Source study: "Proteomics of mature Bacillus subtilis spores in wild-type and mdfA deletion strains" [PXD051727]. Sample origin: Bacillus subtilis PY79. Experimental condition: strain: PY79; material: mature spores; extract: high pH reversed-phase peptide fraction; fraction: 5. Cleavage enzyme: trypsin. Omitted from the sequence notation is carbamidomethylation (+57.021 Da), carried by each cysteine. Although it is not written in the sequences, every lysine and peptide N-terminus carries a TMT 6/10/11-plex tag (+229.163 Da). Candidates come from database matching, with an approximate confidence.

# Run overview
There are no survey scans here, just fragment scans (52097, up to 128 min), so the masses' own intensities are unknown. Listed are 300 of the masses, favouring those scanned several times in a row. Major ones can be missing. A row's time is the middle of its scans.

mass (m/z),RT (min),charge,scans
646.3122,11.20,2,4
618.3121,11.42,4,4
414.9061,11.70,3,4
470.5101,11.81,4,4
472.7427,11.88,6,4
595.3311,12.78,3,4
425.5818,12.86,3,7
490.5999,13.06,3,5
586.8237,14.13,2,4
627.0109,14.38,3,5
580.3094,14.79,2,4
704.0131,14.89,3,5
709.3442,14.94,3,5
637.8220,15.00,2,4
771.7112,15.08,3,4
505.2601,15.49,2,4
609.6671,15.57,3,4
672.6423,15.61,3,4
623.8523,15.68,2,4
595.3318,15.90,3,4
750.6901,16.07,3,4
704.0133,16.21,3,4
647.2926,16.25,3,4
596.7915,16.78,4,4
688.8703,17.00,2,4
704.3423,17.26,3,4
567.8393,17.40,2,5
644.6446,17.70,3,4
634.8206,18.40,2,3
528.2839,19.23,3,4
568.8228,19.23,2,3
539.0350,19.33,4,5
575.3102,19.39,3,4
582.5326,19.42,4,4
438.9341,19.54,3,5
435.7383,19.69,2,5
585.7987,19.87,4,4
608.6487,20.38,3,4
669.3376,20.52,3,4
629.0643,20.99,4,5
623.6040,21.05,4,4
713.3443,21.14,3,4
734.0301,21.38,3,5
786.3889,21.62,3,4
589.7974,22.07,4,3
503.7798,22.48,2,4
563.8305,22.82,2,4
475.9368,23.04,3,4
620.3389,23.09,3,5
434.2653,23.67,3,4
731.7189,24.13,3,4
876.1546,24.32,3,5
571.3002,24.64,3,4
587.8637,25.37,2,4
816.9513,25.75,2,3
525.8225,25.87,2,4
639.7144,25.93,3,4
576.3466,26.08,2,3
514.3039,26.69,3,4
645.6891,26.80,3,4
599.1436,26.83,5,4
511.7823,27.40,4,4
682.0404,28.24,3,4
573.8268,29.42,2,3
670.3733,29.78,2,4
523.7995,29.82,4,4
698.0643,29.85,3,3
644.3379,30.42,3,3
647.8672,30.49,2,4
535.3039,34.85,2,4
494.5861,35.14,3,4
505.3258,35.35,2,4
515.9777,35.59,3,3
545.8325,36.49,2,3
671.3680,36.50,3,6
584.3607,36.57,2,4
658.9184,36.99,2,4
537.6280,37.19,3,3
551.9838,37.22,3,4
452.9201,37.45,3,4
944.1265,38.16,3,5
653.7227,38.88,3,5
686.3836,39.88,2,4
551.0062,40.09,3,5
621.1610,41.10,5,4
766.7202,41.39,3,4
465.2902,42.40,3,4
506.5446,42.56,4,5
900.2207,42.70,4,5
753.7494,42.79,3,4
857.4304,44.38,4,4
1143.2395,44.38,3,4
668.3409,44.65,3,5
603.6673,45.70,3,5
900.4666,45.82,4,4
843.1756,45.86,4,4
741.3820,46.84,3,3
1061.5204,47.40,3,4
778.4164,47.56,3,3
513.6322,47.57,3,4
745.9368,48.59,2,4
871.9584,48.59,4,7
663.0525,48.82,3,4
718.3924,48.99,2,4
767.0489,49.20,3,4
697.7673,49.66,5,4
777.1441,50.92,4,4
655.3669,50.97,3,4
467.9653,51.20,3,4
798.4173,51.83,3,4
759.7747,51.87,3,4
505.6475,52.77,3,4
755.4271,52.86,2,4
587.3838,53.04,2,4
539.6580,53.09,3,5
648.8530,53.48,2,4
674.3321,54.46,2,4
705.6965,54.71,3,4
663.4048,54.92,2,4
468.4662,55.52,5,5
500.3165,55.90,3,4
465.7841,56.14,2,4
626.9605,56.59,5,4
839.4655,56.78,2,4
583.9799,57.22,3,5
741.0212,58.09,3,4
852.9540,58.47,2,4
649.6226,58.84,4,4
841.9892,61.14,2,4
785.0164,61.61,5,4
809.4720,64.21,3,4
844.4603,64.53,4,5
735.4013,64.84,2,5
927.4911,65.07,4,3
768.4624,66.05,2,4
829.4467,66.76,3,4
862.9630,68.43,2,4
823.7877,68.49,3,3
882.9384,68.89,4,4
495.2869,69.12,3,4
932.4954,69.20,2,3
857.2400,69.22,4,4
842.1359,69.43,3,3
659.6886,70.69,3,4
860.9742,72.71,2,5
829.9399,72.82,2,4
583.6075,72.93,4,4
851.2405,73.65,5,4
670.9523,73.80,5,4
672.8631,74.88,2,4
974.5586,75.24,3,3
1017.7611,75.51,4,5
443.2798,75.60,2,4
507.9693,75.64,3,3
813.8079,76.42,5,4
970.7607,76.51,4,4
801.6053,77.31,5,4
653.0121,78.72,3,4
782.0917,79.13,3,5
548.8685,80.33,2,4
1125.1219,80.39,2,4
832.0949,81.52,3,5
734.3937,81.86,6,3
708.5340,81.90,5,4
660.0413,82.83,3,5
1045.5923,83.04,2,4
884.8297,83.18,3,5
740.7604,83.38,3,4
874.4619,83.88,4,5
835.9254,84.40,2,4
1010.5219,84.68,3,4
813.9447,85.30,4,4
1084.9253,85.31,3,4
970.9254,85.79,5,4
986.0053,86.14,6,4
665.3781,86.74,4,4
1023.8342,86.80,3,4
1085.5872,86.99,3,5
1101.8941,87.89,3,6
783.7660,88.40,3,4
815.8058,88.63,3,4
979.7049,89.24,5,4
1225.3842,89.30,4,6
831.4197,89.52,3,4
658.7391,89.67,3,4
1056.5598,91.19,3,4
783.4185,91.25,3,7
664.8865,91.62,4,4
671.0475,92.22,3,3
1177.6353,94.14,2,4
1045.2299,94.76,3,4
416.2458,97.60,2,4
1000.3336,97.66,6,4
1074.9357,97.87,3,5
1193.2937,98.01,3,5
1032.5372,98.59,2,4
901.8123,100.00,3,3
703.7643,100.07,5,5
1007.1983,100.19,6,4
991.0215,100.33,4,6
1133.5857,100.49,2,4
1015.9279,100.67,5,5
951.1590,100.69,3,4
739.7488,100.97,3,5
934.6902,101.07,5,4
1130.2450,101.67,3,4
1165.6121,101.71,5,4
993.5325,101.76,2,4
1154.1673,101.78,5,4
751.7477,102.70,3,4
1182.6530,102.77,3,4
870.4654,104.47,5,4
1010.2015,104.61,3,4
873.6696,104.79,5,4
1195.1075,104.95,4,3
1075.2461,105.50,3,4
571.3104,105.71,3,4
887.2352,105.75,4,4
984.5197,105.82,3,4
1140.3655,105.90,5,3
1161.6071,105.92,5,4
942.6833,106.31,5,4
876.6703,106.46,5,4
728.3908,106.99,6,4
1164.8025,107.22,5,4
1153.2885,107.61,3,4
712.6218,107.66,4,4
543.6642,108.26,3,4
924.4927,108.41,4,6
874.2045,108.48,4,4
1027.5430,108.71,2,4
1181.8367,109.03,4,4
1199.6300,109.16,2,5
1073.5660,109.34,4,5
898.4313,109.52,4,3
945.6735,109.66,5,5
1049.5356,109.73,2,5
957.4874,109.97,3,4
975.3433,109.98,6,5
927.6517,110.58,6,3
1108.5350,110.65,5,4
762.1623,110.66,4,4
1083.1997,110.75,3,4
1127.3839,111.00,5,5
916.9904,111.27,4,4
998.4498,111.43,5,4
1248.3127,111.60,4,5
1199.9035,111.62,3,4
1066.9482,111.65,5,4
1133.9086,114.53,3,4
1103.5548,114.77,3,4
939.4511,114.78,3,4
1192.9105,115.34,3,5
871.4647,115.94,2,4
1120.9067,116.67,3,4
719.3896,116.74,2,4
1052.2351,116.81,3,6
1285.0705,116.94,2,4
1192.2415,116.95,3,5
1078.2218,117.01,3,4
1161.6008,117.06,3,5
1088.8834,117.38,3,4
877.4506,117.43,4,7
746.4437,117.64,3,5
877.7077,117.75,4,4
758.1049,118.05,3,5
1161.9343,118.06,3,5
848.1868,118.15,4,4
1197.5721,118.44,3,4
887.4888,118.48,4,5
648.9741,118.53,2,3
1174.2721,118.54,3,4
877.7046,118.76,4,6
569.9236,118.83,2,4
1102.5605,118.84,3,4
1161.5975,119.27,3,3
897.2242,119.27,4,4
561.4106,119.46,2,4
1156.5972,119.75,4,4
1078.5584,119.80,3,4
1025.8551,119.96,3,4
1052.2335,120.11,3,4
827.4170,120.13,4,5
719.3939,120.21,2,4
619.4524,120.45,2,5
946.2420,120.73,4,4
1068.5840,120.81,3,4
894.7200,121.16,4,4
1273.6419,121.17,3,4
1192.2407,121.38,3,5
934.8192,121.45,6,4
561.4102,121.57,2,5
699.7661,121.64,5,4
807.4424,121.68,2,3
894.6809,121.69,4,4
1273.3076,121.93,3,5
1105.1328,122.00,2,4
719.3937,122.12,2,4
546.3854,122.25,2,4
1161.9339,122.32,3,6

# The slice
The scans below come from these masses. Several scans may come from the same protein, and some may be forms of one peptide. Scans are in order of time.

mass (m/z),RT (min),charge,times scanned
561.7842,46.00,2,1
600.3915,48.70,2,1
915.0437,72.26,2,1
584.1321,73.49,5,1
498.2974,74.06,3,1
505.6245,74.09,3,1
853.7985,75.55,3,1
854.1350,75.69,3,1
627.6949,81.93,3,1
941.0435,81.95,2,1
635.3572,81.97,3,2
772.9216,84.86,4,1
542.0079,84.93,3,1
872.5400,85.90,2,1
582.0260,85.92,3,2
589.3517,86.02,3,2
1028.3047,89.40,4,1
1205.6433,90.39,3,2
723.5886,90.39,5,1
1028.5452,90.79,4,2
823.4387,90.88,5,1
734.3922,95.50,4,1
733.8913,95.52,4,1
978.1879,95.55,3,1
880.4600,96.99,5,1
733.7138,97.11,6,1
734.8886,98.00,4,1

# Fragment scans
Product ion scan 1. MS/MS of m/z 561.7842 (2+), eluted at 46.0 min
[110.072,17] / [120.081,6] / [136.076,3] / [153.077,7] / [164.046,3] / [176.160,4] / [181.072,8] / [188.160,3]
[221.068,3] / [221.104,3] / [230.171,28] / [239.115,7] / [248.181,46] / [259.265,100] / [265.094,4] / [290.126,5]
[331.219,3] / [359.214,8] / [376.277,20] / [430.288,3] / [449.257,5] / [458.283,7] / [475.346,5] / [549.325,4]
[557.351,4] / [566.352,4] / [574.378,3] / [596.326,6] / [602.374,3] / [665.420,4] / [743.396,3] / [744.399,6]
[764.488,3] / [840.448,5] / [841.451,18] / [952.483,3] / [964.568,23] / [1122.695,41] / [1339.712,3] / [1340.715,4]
Annotated peaks: none made
Peptide: no confident match

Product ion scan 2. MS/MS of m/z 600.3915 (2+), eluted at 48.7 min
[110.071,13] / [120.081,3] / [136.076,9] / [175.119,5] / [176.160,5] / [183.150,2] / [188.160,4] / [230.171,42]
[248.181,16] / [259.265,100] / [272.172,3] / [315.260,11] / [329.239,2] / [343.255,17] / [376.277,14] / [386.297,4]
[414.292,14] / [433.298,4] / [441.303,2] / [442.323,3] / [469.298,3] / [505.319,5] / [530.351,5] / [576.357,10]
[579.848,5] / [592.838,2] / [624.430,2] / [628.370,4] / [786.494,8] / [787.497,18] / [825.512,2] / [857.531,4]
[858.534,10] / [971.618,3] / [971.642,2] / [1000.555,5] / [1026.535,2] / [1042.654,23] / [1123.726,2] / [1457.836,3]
Annotated peaks: 376.277 [y1 +K], 505.319 [y2 +E], 576.357 [y3 +A], 786.494 [y5 +PI], 857.531 [y6 +A], 343.255 [b1 +L], 414.292 [b2 +A], 624.430 [b4 +PI], 315.260 [a1], 386.297 [a2], 230.171 [whole tag]
Peptide: LAPIAEK
Match confidence: confident

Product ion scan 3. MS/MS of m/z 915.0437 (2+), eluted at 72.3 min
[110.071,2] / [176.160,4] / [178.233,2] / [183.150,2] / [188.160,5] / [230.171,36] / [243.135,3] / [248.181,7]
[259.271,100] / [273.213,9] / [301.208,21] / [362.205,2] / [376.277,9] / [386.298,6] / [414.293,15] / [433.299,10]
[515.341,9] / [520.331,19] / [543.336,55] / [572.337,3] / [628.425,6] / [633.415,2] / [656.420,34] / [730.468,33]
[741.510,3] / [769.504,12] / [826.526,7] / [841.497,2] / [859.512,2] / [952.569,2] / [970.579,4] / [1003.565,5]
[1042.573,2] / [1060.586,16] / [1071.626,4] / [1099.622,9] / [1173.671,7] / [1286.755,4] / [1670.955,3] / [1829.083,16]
Annotated peaks: 376.277 [y1 +K], 433.299 [y2 +G], 520.331 [y3 +S], 633.415 [y4 +I], 730.468 [y5 +P], 859.512 [y6 +E], 1003.565 [y8 +SG], 1060.586 [y9 +G], 1173.671 [y10 +I], 1286.755 [y11 +L], 301.208 [b1 +A], 414.293 [b2 +L], 543.336 [b3 +E], 656.420 [b4 +L], 769.504 [b5 +I], 826.526 [b6 +G], 970.579 [b8 +SG], 1099.622 [b9 +E], 841.497 [y6-18], 1042.573 [y9-18], 952.569 [b8-18], 273.213 [a1], 386.298 [a2], 515.341 [a3], 628.425 [a4], 741.510 [a5], 1071.626 [a9], 1829.083 [precursor], 243.135 [internal LE], 230.171 [whole tag]
Peptide: ALELIGSGEPISGK
Match confidence: confident

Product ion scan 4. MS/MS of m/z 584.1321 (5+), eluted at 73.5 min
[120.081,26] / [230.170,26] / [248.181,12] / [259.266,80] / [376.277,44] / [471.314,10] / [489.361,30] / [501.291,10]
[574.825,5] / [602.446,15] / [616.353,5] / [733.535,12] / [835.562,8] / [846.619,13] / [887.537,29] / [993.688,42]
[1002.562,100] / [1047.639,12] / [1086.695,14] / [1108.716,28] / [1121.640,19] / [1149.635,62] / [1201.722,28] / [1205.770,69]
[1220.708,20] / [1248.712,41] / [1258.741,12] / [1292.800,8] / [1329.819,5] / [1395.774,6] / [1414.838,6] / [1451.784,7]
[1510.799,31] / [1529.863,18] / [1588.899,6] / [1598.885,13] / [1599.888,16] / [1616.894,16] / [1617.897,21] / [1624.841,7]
Annotated peaks: 376.277 [y1 +K], 733.535 [y2 +K], 846.619 [y3 +L], 993.688 [y4 +F], 1108.716 [y5 +D], 1205.770 [y6 +P], 1292.800 [y7 +S], 887.537 [b4], 1002.562 [b5 +D], 1149.635 [b6 +F], 1248.712 [b7 +V], 1395.774 [b8 +F], 1510.799 [b9 +D], 1624.841 [b10 +N], 1121.640 [a6], 1220.708 [a7], 120.081 [immonium F], 230.170 [whole tag]
Peptide: KQGN[+0.9840]DFVFDNSPDFLKK
Match confidence: fairly confident
Next best: KQ[+0.9840]GNDFVFDNSPDFLKK (doubtful)

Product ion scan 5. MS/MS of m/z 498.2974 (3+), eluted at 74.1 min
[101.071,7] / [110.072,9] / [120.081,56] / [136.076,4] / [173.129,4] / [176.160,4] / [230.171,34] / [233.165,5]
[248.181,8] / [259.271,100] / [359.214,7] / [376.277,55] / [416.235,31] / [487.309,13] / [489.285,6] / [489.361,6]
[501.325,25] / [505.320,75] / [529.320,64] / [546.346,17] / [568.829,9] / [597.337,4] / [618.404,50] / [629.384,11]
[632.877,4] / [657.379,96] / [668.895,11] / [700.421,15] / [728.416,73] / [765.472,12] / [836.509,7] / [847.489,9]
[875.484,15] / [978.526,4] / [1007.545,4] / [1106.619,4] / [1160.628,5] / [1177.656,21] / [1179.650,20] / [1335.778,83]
Annotated peaks: 376.277 [y1 +K], 505.320 [y2 +E], 618.404 [y3 +L], 765.472 [y4 +F], 836.509 [y5 +A], 359.214 [b1 +E], 416.235 [b2 +G], 529.320 [b3 +I], 657.379 [b4 +Q], 728.416 [b5 +A], 875.484 [b6 +F], 487.309 [y2-18], 501.325 [a3], 629.384 [a4], 700.421 [a5], 847.489 [a6], 101.071 [immonium Q], 120.081 [immonium F], 230.171 [whole tag]
Peptide: EGIQAFLEK
Match confidence: confident

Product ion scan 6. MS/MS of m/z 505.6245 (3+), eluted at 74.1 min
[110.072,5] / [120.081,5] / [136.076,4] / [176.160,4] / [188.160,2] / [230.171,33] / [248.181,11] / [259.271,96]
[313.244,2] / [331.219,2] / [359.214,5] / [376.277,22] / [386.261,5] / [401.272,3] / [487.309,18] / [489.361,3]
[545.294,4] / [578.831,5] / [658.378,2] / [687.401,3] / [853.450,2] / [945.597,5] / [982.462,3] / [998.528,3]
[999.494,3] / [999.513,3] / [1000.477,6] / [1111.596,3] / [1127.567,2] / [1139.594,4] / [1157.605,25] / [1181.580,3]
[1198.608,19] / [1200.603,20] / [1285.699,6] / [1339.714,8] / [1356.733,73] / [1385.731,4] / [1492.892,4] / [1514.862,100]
Annotated peaks: none made
Peptide: no confident match

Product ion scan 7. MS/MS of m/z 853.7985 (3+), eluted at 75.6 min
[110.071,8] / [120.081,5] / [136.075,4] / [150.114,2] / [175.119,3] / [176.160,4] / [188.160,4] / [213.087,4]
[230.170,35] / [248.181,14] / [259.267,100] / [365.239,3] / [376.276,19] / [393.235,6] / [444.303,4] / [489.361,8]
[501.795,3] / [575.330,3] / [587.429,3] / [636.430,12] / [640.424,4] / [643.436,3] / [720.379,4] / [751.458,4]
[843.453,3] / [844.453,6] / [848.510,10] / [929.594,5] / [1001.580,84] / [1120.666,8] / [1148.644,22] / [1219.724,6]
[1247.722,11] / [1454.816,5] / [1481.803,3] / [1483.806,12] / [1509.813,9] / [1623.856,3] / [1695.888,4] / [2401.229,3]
Annotated peaks: 376.276 [y1 +K], 489.361 [y2 +L], 636.430 [y3 +F], 751.458 [y4 +D], 848.510 [y5 +P], 587.429 [b1 +K], 1001.580 [b5], 1148.644 [b6 +F], 1247.722 [b7 +V], 1509.813 [b9 +FD], 1623.856 [b10 +N], 1219.724 [a7], 213.087 [internal PD], 120.081 [immonium F], 230.170 [whole tag]
Peptide: KQGNDFVFDNSPDFLK via the M+1 peak
Match confidence: confident

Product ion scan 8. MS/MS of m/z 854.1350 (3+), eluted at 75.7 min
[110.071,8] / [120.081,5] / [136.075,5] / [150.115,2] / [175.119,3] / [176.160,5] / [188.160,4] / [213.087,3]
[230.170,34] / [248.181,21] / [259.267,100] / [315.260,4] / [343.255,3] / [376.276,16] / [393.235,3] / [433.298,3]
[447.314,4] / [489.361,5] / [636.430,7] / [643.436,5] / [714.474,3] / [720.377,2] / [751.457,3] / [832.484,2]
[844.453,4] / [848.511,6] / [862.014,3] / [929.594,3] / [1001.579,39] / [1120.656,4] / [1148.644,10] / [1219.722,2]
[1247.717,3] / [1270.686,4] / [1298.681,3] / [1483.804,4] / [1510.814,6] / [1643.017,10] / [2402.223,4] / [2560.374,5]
Annotated peaks: 376.276 [y1 +K], 489.361 [y2 +L], 636.430 [y3 +F], 751.457 [y4 +D], 848.511 [y5 +P], 1001.579 [b5], 1148.644 [b6 +F], 1247.717 [b7 +V], 1120.656 [a6], 1219.722 [a7], 120.081 [immonium F], 230.170 [whole tag]
Peptide: KQGNDFVFDNSPDFLK via the M+2 peak
Match confidence: fairly confident

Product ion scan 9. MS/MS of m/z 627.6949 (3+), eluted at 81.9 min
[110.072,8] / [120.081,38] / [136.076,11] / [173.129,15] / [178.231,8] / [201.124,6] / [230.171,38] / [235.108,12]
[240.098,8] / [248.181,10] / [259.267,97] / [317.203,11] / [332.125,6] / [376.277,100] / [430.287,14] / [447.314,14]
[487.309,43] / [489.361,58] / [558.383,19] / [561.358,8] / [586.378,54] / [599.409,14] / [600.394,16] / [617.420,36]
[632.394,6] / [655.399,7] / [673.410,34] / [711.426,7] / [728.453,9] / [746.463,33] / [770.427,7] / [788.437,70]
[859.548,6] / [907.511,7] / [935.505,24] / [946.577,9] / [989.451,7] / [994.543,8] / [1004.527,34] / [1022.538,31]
Annotated peaks: 376.277 [y1 +K], 489.361 [y2 +L], 617.420 [y3 +Q], 746.463 [y4 +E], 859.548 [y5 +L], 946.577 [y6 +S], 317.203 [b1 +S], 430.287 [b2 +I], 487.309 [b3 +G], 586.378 [b4 +V], 673.410 [b5 +S], 788.437 [b6 +N[+0.9840]], 935.505 [b7 +F], 1022.538 [b8 +S], 599.409 [y3-18], 600.394 [y3-17], 728.453 [y4-18], 655.399 [b5-18], 770.427 [b6-18], 1004.527 [b8-18], 558.383 [a4], 907.511 [a7], 994.543 [a8], 173.129 [internal SL-28], 201.124 [internal SL], 235.108 [internal FS], 120.081 [immonium F], 230.171 [whole tag]
Peptide: SIGVSN[+0.9840]FSLEQLK
Match confidence: confident

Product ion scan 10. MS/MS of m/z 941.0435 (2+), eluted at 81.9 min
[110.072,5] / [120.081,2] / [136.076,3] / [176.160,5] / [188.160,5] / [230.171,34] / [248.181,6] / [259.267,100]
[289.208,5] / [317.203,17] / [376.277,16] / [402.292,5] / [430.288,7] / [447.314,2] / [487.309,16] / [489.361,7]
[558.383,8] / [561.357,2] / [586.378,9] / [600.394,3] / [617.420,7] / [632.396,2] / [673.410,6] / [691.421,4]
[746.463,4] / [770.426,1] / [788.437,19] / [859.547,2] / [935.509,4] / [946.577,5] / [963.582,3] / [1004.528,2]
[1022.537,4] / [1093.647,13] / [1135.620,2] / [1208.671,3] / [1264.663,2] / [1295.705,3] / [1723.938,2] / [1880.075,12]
Same neutral mass as scan 9, at another charge and at about the same time. Recurring here: that scan's b7, b8, y1, y2, y3, y4, y5 and y6.
Annotated peaks: 376.277 [y1 +K], 489.361 [y2 +L], 617.420 [y3 +Q], 746.463 [y4 +E], 859.547 [y5 +L], 946.577 [y6 +S], 1093.647 [y7 +F], 1208.671 [y8 +N[+0.9840]], 1295.705 [y9 +S], 317.203 [b1 +S], 430.288 [b2 +I], 487.309 [b3 +G], 586.378 [b4 +V], 673.410 [b5 +S], 788.437 [b6 +N[+0.9840]], 935.509 [b7 +F], 1022.537 [b8 +S], 1135.620 [b9 +L], 1264.663 [b10 +E], 600.394 [y3-17], 770.426 [b6-18], 1004.528 [b8-18], 289.208 [a1], 402.292 [a2], 558.383 [a4], 120.081 [immonium F], 230.171 [whole tag]
Peptide: SIGVSN[+0.9840]FSLEQLK
Match confidence: confident

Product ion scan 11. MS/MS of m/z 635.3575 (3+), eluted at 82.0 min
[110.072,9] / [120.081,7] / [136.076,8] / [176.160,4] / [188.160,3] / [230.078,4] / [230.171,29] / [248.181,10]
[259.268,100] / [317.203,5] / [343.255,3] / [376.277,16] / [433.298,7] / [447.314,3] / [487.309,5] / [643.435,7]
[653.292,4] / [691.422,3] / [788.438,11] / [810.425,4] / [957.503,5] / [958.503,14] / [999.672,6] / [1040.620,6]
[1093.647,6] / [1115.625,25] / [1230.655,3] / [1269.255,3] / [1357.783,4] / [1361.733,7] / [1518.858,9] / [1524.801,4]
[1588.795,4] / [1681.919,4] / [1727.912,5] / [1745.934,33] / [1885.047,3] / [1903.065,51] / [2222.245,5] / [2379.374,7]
Annotated peaks: none made
Peptide: no peptide assigned

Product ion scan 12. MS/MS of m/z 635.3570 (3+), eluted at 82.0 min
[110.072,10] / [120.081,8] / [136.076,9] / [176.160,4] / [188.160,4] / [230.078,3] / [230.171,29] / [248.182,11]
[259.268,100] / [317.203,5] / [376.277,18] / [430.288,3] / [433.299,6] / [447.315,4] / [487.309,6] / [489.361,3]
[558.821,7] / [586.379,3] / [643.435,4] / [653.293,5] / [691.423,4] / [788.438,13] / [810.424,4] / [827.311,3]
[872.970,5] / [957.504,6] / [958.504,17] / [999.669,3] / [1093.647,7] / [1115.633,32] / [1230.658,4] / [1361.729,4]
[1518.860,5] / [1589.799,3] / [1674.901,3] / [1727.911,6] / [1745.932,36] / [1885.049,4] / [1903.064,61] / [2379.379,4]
Annotated peaks: 376.277 [y1 +K], 489.361 [y2 +L], 317.203 [b1 +S], 430.288 [b2 +I], 487.309 [b3 +G], 586.379 [b4 +V], 120.081 [immonium F], 230.171 [whole tag]
Peptide: SIGVSNFSLEQLK, carrying an aluminium ion in place of three protons (+23.958 Da) at an undetermined site
Match confidence: tentative

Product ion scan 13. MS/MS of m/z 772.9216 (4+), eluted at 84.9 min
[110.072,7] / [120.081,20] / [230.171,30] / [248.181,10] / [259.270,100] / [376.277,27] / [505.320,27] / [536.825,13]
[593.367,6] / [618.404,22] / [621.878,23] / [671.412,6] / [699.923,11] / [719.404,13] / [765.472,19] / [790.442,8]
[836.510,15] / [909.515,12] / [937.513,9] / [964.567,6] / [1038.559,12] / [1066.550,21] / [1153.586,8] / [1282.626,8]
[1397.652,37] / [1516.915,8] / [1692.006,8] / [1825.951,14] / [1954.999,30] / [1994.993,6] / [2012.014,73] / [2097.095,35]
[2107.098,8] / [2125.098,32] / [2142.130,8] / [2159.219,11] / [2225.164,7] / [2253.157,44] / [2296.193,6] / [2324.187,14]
Against scan 5, the neutral mass is about 1595.79 Da heavier. The peaks in common include that scan's y1, y2, y3, y4 and y5. Shifted by that mass: that scan's b1 to 1954.999 (b13 here), b2 to 2012.014 (b14 here), b3 to 2125.098 (b15 here), b4 to 2253.157 (b16 here), b5 to 2324.187 (b17 here).
Annotated peaks: 376.277 [y1 +K], 505.320 [y2 +E], 618.404 [y3 +L], 765.472 [y4 +F], 836.510 [y5 +A], 964.567 [y6 +Q], 1692.006 [y11], 719.404 [b4], 790.442 [b5 +A], 937.513 [b6 +F], 1066.550 [b7 +E], 1153.586 [b8 +S], 1282.626 [b9 +E], 1397.652 [b10 +D], 1825.951 [b12 +AK], 1954.999 [b13 +E], 2012.014 [b14 +G], 2125.098 [b15 +I], 2253.157 [b16 +Q], 2324.187 [b17 +A], 1994.993 [b14-17], 2107.098 [b15-18], 909.515 [a6], 1038.559 [a7], 2097.095 [a15], 2225.164 [a16], 2296.193 [a17], 120.081 [immonium F], 230.171 [whole tag]
Peptide: RFGEAFESEDAKEGIQAFLEK
Match confidence: confident

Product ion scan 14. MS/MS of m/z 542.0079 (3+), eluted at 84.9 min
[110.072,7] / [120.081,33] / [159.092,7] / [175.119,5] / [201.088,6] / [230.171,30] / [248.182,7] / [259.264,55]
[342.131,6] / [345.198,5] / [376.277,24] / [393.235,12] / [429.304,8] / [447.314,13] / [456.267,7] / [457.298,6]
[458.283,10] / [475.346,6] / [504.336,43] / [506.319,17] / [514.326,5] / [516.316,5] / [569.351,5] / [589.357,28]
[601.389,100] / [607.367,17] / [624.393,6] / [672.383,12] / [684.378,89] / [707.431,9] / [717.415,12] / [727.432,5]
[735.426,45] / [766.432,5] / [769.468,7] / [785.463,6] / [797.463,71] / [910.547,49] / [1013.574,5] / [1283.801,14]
Annotated peaks: 376.277 [y1 +K], 447.314 [y2 +A], 504.336 [y3 +G], 601.389 [y4 +P], 456.267 [b2 +PE], 569.351 [b3 +I], 684.378 [b4 +D], 797.463 [b5 +I], 910.547 [b6 +L], 429.304 [y2-18], 769.468 [a5], 230.171 [whole tag]
Peptide: PEIDILIPGAK
Match confidence: confident

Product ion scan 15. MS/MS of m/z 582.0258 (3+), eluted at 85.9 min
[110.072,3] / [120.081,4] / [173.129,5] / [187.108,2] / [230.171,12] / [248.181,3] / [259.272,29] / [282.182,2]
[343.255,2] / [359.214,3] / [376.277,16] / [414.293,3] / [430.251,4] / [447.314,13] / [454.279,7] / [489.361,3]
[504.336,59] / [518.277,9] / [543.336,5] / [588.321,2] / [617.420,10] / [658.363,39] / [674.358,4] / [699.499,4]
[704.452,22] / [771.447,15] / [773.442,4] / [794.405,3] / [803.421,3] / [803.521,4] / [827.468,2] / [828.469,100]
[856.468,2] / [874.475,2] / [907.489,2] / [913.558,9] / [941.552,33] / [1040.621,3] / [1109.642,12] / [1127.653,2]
Annotated peaks: 376.277 [y1 +K], 447.314 [y2 +A], 504.336 [y3 +G], 617.420 [y4 +I], 704.452 [y5 +S], 803.521 [y6 +V], 359.214 [b1 +E], 430.251 [b2 +A], 543.336 [b3 +L], 658.363 [b4 +D], 771.447 [b5 +L], 828.469 [b6 +G], 941.552 [b7 +L], 1040.621 [b8 +V], 1127.653 [b9 +S], 1109.642 [b9-18], 913.558 [a7], 187.108 [internal VS], 230.171 [whole tag]
Peptide: EALDLGLVSIGAK
Match confidence: confident

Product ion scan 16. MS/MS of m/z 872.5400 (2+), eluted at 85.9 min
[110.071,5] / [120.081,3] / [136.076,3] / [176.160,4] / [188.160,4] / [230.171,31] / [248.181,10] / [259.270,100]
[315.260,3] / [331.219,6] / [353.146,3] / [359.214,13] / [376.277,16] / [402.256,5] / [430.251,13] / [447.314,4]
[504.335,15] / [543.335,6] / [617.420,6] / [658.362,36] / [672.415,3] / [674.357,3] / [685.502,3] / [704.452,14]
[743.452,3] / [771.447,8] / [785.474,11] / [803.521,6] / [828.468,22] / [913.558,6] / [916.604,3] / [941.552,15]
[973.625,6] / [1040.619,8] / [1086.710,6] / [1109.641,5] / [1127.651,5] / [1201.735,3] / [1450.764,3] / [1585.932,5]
The same neutral mass as scan 15, at another charge and at about the same time. The peaks in common include scan 15's b8, b9, y1, y2, y3, y4, y5 and y6.
Annotated peaks: 376.277 [y1 +K], 447.314 [y2 +A], 504.335 [y3 +G], 617.420 [y4 +I], 704.452 [y5 +S], 803.521 [y6 +V], 916.604 [y7 +L], 973.625 [y8 +G], 1086.710 [y9 +L], 1201.735 [y10 +D], 359.214 [b1 +E], 430.251 [b2 +A], 543.335 [b3 +L], 658.362 [b4 +D], 771.447 [b5 +L], 828.468 [b6 +G], 941.552 [b7 +L], 1040.619 [b8 +V], 1127.651 [b9 +S], 1109.641 [b9-18], 331.219 [a1], 743.452 [a5], 913.558 [a7], 230.171 [whole tag]
Peptide: EALDLGLVSIGAK
Match confidence: fairly confident

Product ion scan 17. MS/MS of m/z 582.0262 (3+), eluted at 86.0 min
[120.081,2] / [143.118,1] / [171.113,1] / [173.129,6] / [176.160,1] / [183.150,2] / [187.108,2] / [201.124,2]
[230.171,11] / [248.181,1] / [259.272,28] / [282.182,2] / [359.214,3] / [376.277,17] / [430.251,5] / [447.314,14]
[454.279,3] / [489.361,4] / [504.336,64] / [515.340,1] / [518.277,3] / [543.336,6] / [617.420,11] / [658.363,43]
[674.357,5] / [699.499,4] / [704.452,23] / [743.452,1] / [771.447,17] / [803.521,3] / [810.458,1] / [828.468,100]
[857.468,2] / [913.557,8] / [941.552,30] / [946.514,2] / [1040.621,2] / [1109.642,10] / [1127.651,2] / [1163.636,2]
Same precursor as scan 15 and at about the same time. Recurring here: that scan's b8, b9, y1, y2, y3, y4, y5 and y6.
Annotated peaks: 376.277 [y1 +K], 447.314 [y2 +A], 504.336 [y3 +G], 617.420 [y4 +I], 704.452 [y5 +S], 803.521 [y6 +V], 359.214 [b1 +E], 430.251 [b2 +A], 543.336 [b3 +L], 658.363 [b4 +D], 771.447 [b5 +L], 828.468 [b6 +G], 941.552 [b7 +L], 1040.621 [b8 +V], 1127.651 [b9 +S], 810.458 [b6-18], 1109.642 [b9-18], 515.340 [a3], 743.452 [a5], 913.557 [a7], 143.118 [internal LG-28], 171.113 [internal LG], 173.129 [internal SI-28], 187.108 [internal VS], 201.124 [internal SI], 230.171 [whole tag]
Peptide: EALDLGLVSIGAK
Match confidence: confident

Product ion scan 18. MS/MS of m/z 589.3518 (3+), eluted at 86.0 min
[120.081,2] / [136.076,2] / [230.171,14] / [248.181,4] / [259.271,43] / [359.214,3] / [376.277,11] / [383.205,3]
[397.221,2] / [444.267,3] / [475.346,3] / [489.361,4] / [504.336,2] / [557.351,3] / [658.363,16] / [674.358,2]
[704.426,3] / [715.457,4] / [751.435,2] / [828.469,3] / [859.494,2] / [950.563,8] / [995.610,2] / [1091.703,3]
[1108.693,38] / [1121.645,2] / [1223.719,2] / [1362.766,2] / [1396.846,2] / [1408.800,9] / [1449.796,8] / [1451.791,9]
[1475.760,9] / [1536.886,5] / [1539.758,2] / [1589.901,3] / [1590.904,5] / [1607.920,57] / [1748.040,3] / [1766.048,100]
Annotated peaks: none made
Peptide: no confident match

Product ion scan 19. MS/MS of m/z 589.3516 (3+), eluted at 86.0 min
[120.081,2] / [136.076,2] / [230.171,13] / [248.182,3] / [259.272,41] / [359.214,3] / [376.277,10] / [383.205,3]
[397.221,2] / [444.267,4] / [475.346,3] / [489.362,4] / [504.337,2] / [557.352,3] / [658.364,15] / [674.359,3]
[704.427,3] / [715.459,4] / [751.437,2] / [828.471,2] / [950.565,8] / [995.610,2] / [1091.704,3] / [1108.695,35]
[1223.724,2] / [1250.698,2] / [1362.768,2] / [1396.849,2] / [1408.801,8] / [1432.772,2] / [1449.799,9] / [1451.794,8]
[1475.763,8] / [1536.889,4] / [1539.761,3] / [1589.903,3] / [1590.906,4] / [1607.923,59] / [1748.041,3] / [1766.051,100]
Annotated peaks: none made
Peptide: unidentified

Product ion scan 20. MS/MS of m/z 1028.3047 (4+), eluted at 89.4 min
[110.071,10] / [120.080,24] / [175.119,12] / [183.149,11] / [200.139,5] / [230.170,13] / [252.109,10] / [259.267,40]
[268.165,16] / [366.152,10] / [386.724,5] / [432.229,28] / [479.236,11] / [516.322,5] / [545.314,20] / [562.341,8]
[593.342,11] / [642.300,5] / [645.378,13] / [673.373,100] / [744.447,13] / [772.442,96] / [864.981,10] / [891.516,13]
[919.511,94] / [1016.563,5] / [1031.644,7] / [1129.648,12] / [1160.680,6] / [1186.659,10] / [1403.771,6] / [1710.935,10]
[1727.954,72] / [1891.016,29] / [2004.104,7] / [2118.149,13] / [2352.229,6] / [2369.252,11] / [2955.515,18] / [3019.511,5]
Annotated peaks: 175.119 [y1 +R], 1031.644 [y7], 1160.680 [y8 +E], 1403.771 [y10 +NE], 1727.954 [y13 +PNL], 1891.016 [y14 +Y], 2004.104 [y15 +L], 2118.149 [y16 +N], 2369.252 [y19 +GGH], 432.229 [b2 +SD], 545.314 [b3 +L], 673.373 [b4 +Q], 772.442 [b5 +V], 919.511 [b6 +F], 1016.563 [b7 +P], 1129.648 [b8 +I], 1186.659 [b9 +G], 1710.935 [y13-17], 2352.229 [y19-17], 645.378 [a4], 744.447 [a5], 891.516 [a6], 252.109 [internal HN], 268.165 [internal PIG], 366.152 [internal GGHN], 110.071 [immonium H], 120.080 [immonium F], 230.170 [whole tag]
Peptide: SDLQVFPIGLGTNAVGGHNLYPNLNEETGKELVR
Match confidence: confident

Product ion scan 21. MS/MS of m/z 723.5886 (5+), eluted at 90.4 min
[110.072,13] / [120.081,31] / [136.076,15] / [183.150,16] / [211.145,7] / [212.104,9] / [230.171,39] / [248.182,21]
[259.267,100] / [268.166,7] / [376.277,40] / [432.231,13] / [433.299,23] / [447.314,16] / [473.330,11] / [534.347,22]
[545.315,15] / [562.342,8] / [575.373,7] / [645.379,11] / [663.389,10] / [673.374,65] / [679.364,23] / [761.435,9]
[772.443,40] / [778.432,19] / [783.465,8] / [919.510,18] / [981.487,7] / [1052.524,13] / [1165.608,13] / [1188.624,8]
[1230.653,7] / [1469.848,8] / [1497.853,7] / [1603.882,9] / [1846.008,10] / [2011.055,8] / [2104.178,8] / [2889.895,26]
Annotated peaks: 376.277 [y1 +K], 433.299 [y2 +G], 534.347 [y3 +T], 663.389 [y4 +E], 1230.653 [y9], 432.231 [b2 +SD], 545.315 [b3 +L], 673.374 [b4 +Q], 772.443 [b5 +V], 919.510 [b6 +F], 645.379 [y4-18], 183.150 [internal PI-28], 211.145 [internal PI], 212.104 [internal PN], 268.166 [internal PIG], 110.072 [immonium H], 120.081 [immonium F], 136.076 [immonium Y], 230.171 [whole tag]
Peptide: SDLQVFPIGLGTNAVGGHNLYPNLNEETGK via the M+1 peak
Match confidence: fairly confident

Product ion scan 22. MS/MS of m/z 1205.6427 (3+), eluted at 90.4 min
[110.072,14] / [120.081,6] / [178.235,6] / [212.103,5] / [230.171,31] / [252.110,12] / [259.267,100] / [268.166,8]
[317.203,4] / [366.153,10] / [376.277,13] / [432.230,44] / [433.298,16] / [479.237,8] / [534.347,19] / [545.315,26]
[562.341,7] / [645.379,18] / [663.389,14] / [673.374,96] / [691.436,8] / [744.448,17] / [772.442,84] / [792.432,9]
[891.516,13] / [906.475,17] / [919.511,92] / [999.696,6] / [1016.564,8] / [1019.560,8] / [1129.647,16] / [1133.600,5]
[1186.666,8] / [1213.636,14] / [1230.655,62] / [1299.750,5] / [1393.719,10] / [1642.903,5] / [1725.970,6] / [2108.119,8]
Annotated peaks: 376.277 [y1 +K], 433.298 [y2 +G], 534.347 [y3 +T], 663.389 [y4 +E], 792.432 [y5 +E], 906.475 [y6 +N], 1019.560 [y7 +L], 1133.600 [y8 +N], 1230.655 [y9 +P], 1393.719 [y10 +Y], 317.203 [b1 +S], 432.230 [b2 +D], 545.315 [b3 +L], 673.374 [b4 +Q], 772.442 [b5 +V], 919.511 [b6 +F], 1016.564 [b7 +P], 1129.647 [b8 +I], 1186.666 [b9 +G], 1299.750 [b10 +L], 1642.903 [b14], 645.379 [y4-18], 1213.636 [y9-17], 744.448 [a5], 891.516 [a6], 212.103 [internal PN], 252.110 [internal HN], 268.166 [internal PIG], 366.153 [internal GGHN], 110.072 [immonium H], 120.081 [immonium F], 230.171 [whole tag]
Peptide: SDLQVFPIGLGTNAVGGHNLYPNLNEETGK via the M+2 peak
Match confidence: fairly confident
Next best: SDLQVFPIGLGTNAVGGHN[+0.9840]LYPNLNEETGK via the M+1 peak (doubtful)

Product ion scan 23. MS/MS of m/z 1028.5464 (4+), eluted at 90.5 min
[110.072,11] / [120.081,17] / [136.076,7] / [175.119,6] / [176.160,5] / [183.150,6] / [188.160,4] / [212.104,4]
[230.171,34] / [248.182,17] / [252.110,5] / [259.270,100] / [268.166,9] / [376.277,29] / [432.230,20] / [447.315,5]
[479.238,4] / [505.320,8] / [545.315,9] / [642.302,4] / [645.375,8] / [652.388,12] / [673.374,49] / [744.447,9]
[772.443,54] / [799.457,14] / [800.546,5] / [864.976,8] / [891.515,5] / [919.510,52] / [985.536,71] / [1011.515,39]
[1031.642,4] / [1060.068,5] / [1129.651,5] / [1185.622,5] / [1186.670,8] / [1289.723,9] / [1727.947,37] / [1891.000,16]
Relative to scan 20, this peptide measures about 0.97 Da heavier. The peaks in common include scan 20's b4, b5, b6, b8, b9, y1, y7 and y13.
Annotated peaks: 175.119 [y1 +R], 1031.642 [y7], 1289.723 [y9 +EE], 645.375 [y9^2], 1727.947 [y13], 1060.068 [y16^2 +N[+0.9840]LY], 1185.622 [y19^2 +GGH], 432.230 [b2 +SD], 545.315 [b3 +L], 673.374 [b4 +Q], 772.443 [b5 +V], 919.510 [b6 +F], 1129.651 [b8 +PI], 1186.670 [b9 +G], 744.447 [a5], 891.515 [a6], 212.104 [internal PN], 252.110 [internal GGH], 268.166 [internal PIG], 110.072 [immonium H], 120.081 [immonium F], 136.076 [immonium Y], 230.171 [whole tag]
Peptide: SDLQVFPIGLGTNAVGGHN[+0.9840]LYPNLNEETGKELVR
Match confidence: leaning
Next best: SDLQVFPIGLGTNAVGGHNLYPNLN[+0.9840]EETGKELVR (doubtful)

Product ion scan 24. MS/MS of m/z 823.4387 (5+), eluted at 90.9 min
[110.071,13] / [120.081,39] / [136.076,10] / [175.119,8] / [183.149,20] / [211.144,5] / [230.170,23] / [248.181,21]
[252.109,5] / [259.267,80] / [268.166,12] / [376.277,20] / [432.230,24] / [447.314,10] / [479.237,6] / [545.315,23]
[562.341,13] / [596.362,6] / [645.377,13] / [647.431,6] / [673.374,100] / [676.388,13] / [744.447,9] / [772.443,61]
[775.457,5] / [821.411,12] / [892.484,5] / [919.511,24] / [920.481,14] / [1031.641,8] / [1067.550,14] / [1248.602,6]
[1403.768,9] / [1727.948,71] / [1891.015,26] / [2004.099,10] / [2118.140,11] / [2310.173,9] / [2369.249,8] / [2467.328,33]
Annotated peaks: 175.119 [y1 +R], 1031.641 [y7], 1403.768 [y10 +NEE], 1727.948 [y13 +PNL], 1891.015 [y14 +Y], 2004.099 [y15 +L], 2118.140 [y16 +N], 2369.249 [y19 +GGH], 432.230 [b2 +SD], 545.315 [b3 +L], 673.374 [b4 +Q], 772.443 [b5 +V], 919.511 [b6 +F], 645.377 [a4], 744.447 [a5], 183.149 [internal PI-28], 211.144 [internal PI], 252.109 [internal HN], 268.166 [internal PIG], 110.071 [immonium H], 120.081 [immonium F], 136.076 [immonium Y], 230.170 [whole tag]
Peptide: SDLQVFPIGLGTN[+0.9840]AVGGHNLYPNLNEETGKELVR via the M+2 peak
Match confidence: tentative
Next best: SDLQVFPIGLGTNAVGGHNLYPNLNEETGKELVR via the M+3 peak (doubtful)

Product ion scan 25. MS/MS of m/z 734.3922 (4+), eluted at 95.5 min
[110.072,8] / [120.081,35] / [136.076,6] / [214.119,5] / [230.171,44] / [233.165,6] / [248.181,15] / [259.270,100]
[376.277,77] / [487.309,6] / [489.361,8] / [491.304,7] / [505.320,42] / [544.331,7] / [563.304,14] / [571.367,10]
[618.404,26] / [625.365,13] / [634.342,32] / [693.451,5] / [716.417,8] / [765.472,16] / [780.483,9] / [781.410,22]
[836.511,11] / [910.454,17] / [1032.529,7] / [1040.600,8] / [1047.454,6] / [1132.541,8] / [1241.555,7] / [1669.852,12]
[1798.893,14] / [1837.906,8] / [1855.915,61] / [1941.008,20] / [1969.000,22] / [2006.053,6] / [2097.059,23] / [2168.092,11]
Annotated peaks: 376.277 [y1 +K], 505.320 [y2 +E], 618.404 [y3 +L], 765.472 [y4 +F], 836.511 [y5 +A], 563.304 [b3 +FGE], 634.342 [b4 +A], 781.410 [b5 +F], 910.454 [b6 +E], 1241.555 [b9 +SED], 1669.852 [b11 +AK], 1798.893 [b12 +E], 1855.915 [b13 +G], 1969.000 [b14 +I], 2097.059 [b15 +Q], 2168.092 [b16 +A], 487.309 [y2-18], 1837.906 [b13-18], 1941.008 [a14], 544.331 [internal DAK], 120.081 [immonium F], 230.171 [whole tag]
Peptide: FGEAFESEDAKEGIQAFLEK via the M+2 peak
Match confidence: leaning
Next best: FGEAFESEDAKEGIQ[+0.9840]AFLEK via the M+1 peak (doubtful)

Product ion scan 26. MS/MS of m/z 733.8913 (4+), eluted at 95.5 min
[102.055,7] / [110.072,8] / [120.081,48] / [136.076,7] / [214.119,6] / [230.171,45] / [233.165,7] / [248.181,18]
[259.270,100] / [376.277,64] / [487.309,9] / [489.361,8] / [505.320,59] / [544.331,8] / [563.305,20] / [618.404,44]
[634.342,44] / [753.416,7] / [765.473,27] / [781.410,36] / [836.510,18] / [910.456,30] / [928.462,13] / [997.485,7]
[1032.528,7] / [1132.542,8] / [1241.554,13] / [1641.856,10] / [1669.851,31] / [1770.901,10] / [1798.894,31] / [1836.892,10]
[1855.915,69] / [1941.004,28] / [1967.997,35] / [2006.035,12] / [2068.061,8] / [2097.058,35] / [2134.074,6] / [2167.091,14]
Relative to scan 13, this peptide measures about 156.12 Da lighter. The peaks in common include that scan's y1, y2, y3, y4 and y5. Shifted by that mass: that scan's b8 to 997.485 (b7 here), b10 to 1241.554 (b9 here), b12 to 1669.851 (b11 here), b13 to 1798.894 (b12 here), b14 to 1855.915 (b13 here).
Annotated peaks: 376.277 [y1 +K], 505.320 [y2 +E], 618.404 [y3 +L], 765.473 [y4 +F], 836.510 [y5 +A], 563.305 [b3 +FGE], 634.342 [b4 +A], 781.410 [b5 +F], 910.456 [b6 +E], 997.485 [b7 +S], 1241.554 [b9 +ED], 1669.851 [b11 +AK], 1798.894 [b12 +E], 1855.915 [b13 +G], 928.462 [b13^2], 2097.058 [b15 +IQ], 487.309 [y2-18], 753.416 [a5], 1641.856 [a11], 1770.901 [a12], 544.331 [internal DAK], 102.055 [immonium E], 120.081 [immonium F], 230.171 [whole tag]
Peptide: FGEAFESEDAKEGIQAFLEK
Match confidence: confident

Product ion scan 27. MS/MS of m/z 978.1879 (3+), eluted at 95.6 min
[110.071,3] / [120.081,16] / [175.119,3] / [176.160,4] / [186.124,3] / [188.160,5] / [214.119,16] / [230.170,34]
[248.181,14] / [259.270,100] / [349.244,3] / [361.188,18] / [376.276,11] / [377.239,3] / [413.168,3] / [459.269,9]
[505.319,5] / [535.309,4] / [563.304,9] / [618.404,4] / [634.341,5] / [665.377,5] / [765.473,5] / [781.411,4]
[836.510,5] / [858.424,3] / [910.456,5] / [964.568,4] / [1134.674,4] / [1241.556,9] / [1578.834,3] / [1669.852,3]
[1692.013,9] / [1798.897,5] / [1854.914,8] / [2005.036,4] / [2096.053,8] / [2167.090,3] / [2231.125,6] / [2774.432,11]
Same neutral mass as scan 26, at another charge and at about the same time. The peaks in common include scan 26's b9, b11, b12, y1, y2, y3, y4 and y5.
Annotated peaks: 376.276 [y1 +K], 505.319 [y2 +E], 618.404 [y3 +L], 765.473 [y4 +F], 836.510 [y5 +A], 964.568 [y6 +Q], 1134.674 [y8 +GI], 1692.013 [y11 +AKE], 377.239 [b1 +F], 563.304 [b3 +GE], 634.341 [b4 +A], 781.411 [b5 +F], 910.456 [b6 +E], 1241.556 [b9 +SED], 1669.852 [b11 +AK], 1798.897 [b12 +E], 349.244 [a1], 535.309 [a3], 120.081 [immonium F], 230.170 [whole tag]
Peptide: FGEAFESEDAKEGIQAFLEK
Match confidence: confident

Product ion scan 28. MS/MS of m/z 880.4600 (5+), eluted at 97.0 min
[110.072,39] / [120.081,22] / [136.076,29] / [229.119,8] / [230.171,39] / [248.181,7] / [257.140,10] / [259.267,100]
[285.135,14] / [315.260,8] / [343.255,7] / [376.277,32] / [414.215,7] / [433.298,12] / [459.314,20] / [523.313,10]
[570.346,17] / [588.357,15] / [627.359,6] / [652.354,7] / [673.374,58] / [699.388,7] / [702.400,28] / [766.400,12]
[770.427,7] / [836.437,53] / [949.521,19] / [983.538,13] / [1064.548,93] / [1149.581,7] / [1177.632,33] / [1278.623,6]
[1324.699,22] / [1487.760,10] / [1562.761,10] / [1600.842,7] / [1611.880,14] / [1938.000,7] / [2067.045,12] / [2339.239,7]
Annotated peaks: 376.277 [y1 +K], 523.313 [y2 +M[+15.9949]], 652.354 [y3 +E], 766.400 [y4 +N], 343.255 [b1 +L], 673.374 [b4 +NTD], 836.437 [b5 +Y], 949.521 [b6 +I], 1064.548 [b7 +D], 1177.632 [b8 +L], 1324.699 [b9 +F], 1487.760 [b10 +Y], 1600.842 [b11 +I], 1149.581 [b25^3], 459.314 [y2-64], 588.357 [y3-64], 702.400 [y4-64], 315.260 [a1], 229.119 [internal ID], 257.140 [internal HF-28], 285.135 [internal HF], 414.215 [internal YIH], 570.346 [internal PKD], 699.388 [internal PKDE], 770.427 [internal PKDEA], 110.072 [immonium H], 120.081 [immonium F], 136.076 [immonium Y], 230.171 [whole tag]
Peptide: LNTDYIDLFYIHFPDEHTPKDEAVNALNEM[+15.9949]K via the M+2 peak
Match confidence: tentative
Next best: LNTDYIDLFYIHFPDEHTPKDEAVN[+0.9840]ALNEM[+15.9949]K via the M+1 peak (tentative)

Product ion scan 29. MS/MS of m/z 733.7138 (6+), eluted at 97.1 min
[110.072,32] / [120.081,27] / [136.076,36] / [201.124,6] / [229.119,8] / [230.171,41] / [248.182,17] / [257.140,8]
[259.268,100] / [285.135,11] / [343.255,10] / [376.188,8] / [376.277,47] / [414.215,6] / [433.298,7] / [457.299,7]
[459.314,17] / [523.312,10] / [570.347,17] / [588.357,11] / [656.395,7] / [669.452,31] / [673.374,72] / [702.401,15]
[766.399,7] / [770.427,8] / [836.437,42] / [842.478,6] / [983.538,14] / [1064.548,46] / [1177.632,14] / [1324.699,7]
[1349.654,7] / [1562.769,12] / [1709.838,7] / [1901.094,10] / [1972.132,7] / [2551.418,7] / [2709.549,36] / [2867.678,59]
Annotated peaks: 376.277 [y1 +K], 523.312 [y2 +M[+15.9949]], 766.399 [y4 +NE], 343.255 [b1 +L], 457.299 [b2 +N], 673.374 [b4 +TD], 836.437 [b5 +Y], 1064.548 [b7 +ID], 1177.632 [b8 +L], 1324.699 [b9 +F], 459.314 [y2-64], 588.357 [y3-64], 702.401 [y4-64], 201.124 [internal ID-28], 229.119 [internal ID], 257.140 [internal HF-28], 285.135 [internal HF], 376.188 [internal DLF], 414.215 [internal YIH], 570.347 [internal PKD], 770.427 [internal PKDEA], 110.072 [immonium H], 120.081 [immonium F], 136.076 [immonium Y], 230.171 [whole tag]
Peptide: LNTDYIDLFYIHFPDEHTPKDEAVNALNEM[+15.9949]K via the M+1 peak
Match confidence: tentative
Next best: LNTDYIDLFYIHFPDEHTPKDEAVN[+0.9840]ALNEM[+15.9949]K (tentative)

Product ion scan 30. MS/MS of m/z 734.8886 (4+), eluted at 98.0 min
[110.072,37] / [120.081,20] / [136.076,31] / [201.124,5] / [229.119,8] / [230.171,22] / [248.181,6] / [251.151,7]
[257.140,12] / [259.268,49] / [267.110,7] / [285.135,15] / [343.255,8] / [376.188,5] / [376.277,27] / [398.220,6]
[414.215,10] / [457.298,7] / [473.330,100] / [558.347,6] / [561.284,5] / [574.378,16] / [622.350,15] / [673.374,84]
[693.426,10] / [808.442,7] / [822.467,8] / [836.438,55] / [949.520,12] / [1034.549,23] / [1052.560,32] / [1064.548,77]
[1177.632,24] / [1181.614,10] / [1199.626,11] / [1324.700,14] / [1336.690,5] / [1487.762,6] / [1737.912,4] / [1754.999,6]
Annotated peaks: 376.277 [y1 +K], 473.330 [y2 +P], 574.378 [y3 +T], 1052.560 [y7], 1199.626 [y8 +F], 1336.690 [y9 +H], 343.255 [b1 +L], 457.298 [b2 +N], 558.347 [b3 +T], 673.374 [b4 +D], 836.438 [b5 +Y], 949.520 [b6 +I], 1064.548 [b7 +D], 1177.632 [b8 +L], 1324.700 [b9 +F], 1487.762 [b10 +Y], 1737.912 [b12 +IH], 693.426 [y4-18], 822.467 [y5-18], 1034.549 [y7-18], 1181.614 [y8-18], 808.442 [a5], 201.124 [internal ID-28], 229.119 [internal ID], 251.151 [internal IH], 257.140 [internal HF-28], 267.110 [internal EH], 285.135 [internal HF], 376.188 [internal DLF], 398.220 [internal IHF], 414.215 [internal YIH], 561.284 [internal FYIH], 110.072 [immonium H], 120.081 [immonium F], 136.076 [immonium Y], 230.171 [whole tag]
Peptide: LNTDYIDLFYIHFPDEHTPK
Match confidence: confident

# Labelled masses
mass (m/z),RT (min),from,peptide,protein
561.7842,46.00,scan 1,unknown,-
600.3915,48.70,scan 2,LAPIAEK,iolS
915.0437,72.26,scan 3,ALELIGSGEPISGK,fadB
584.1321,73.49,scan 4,KQGN[+0.9840]DFVFDNSPDFLKK (site uncertain),iolS
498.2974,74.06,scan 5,EGIQAFLEK,fadB
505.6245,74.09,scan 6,unknown,-
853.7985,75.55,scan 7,KQGNDFVFDNSPDFLK via the M+1 peak,iolS
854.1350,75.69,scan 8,KQGNDFVFDNSPDFLK via the M+2 peak,iolS
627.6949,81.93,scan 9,SIGVSN[+0.9840]FSLEQLK,iolS
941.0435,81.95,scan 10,SIGVSN[+0.9840]FSLEQLK,iolS
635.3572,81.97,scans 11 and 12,"SIGVSNFSLEQLK plus an aluminium ion in place of three protons (+23.958 Da), site not determined (only a guess)","iolS, if the peptide is right"
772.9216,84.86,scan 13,RFGEAFESEDAKEGIQAFLEK,fadB
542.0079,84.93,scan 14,PEIDILIPGAK,iolS
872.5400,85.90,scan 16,EALDLGLVSIGAK,fadB
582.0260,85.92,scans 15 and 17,EALDLGLVSIGAK,fadB
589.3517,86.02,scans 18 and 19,unknown,-
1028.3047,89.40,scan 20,SDLQVFPIGLGTNAVGGHNLYPNLNEETGKELVR,iolS
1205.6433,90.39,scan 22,SDLQVFPIGLGTNAVGGHNLYPNLNEETGK via the M+2 peak,iolS
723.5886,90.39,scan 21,SDLQVFPIGLGTNAVGGHNLYPNLNEETGK via the M+1 peak,iolS
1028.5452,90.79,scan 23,SDLQVFPIGLGTNAVGGHN[+0.9840]LYPNLNEETGKELVR (uncertain),"iolS, if the peptide is right"
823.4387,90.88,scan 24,SDLQVFPIGLGTN[+0.9840]AVGGHNLYPNLNEETGKELVR via the M+2 peak (uncertain),iolS
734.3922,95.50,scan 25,FGEAFESEDAKEGIQAFLEK via the M+2 peak (uncertain),fadB
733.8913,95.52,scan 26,FGEAFESEDAKEGIQAFLEK,fadB
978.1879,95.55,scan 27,FGEAFESEDAKEGIQAFLEK,fadB
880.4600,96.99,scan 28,LNTDYIDLFYIHFPDEHTPKDEAVNALNEM[+15.9949]K via the M+2 peak (uncertain),iolS
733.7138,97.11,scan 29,LNTDYIDLFYIHFPDEHTPKDEAVNALNEM[+15.9949]K via the M+1 peak (uncertain),iolS
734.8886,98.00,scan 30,LNTDYIDLFYIHFPDEHTPK,iolS

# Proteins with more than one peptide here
- Scans 2, 4, 7, 8, 9, 10, 14, 20, 21, 22, 24, 28, 29 and 30: 9 peptides of Aldo-keto reductase IolS (iolS, P46336). These scans cover residues 9-42, 89-105, 114-144, 151-163, 248-254 and 271-281 of its 310 residues. Scans 12 and 23 may belong here too.
- Scans 3, 5, 13, 15, 16, 17, 25, 26 and 27: 5 peptides of Probable enoyl-CoA hydratase (fadB, P94549). These scans cover residues 155-181 and 230-250 of its 258 residues.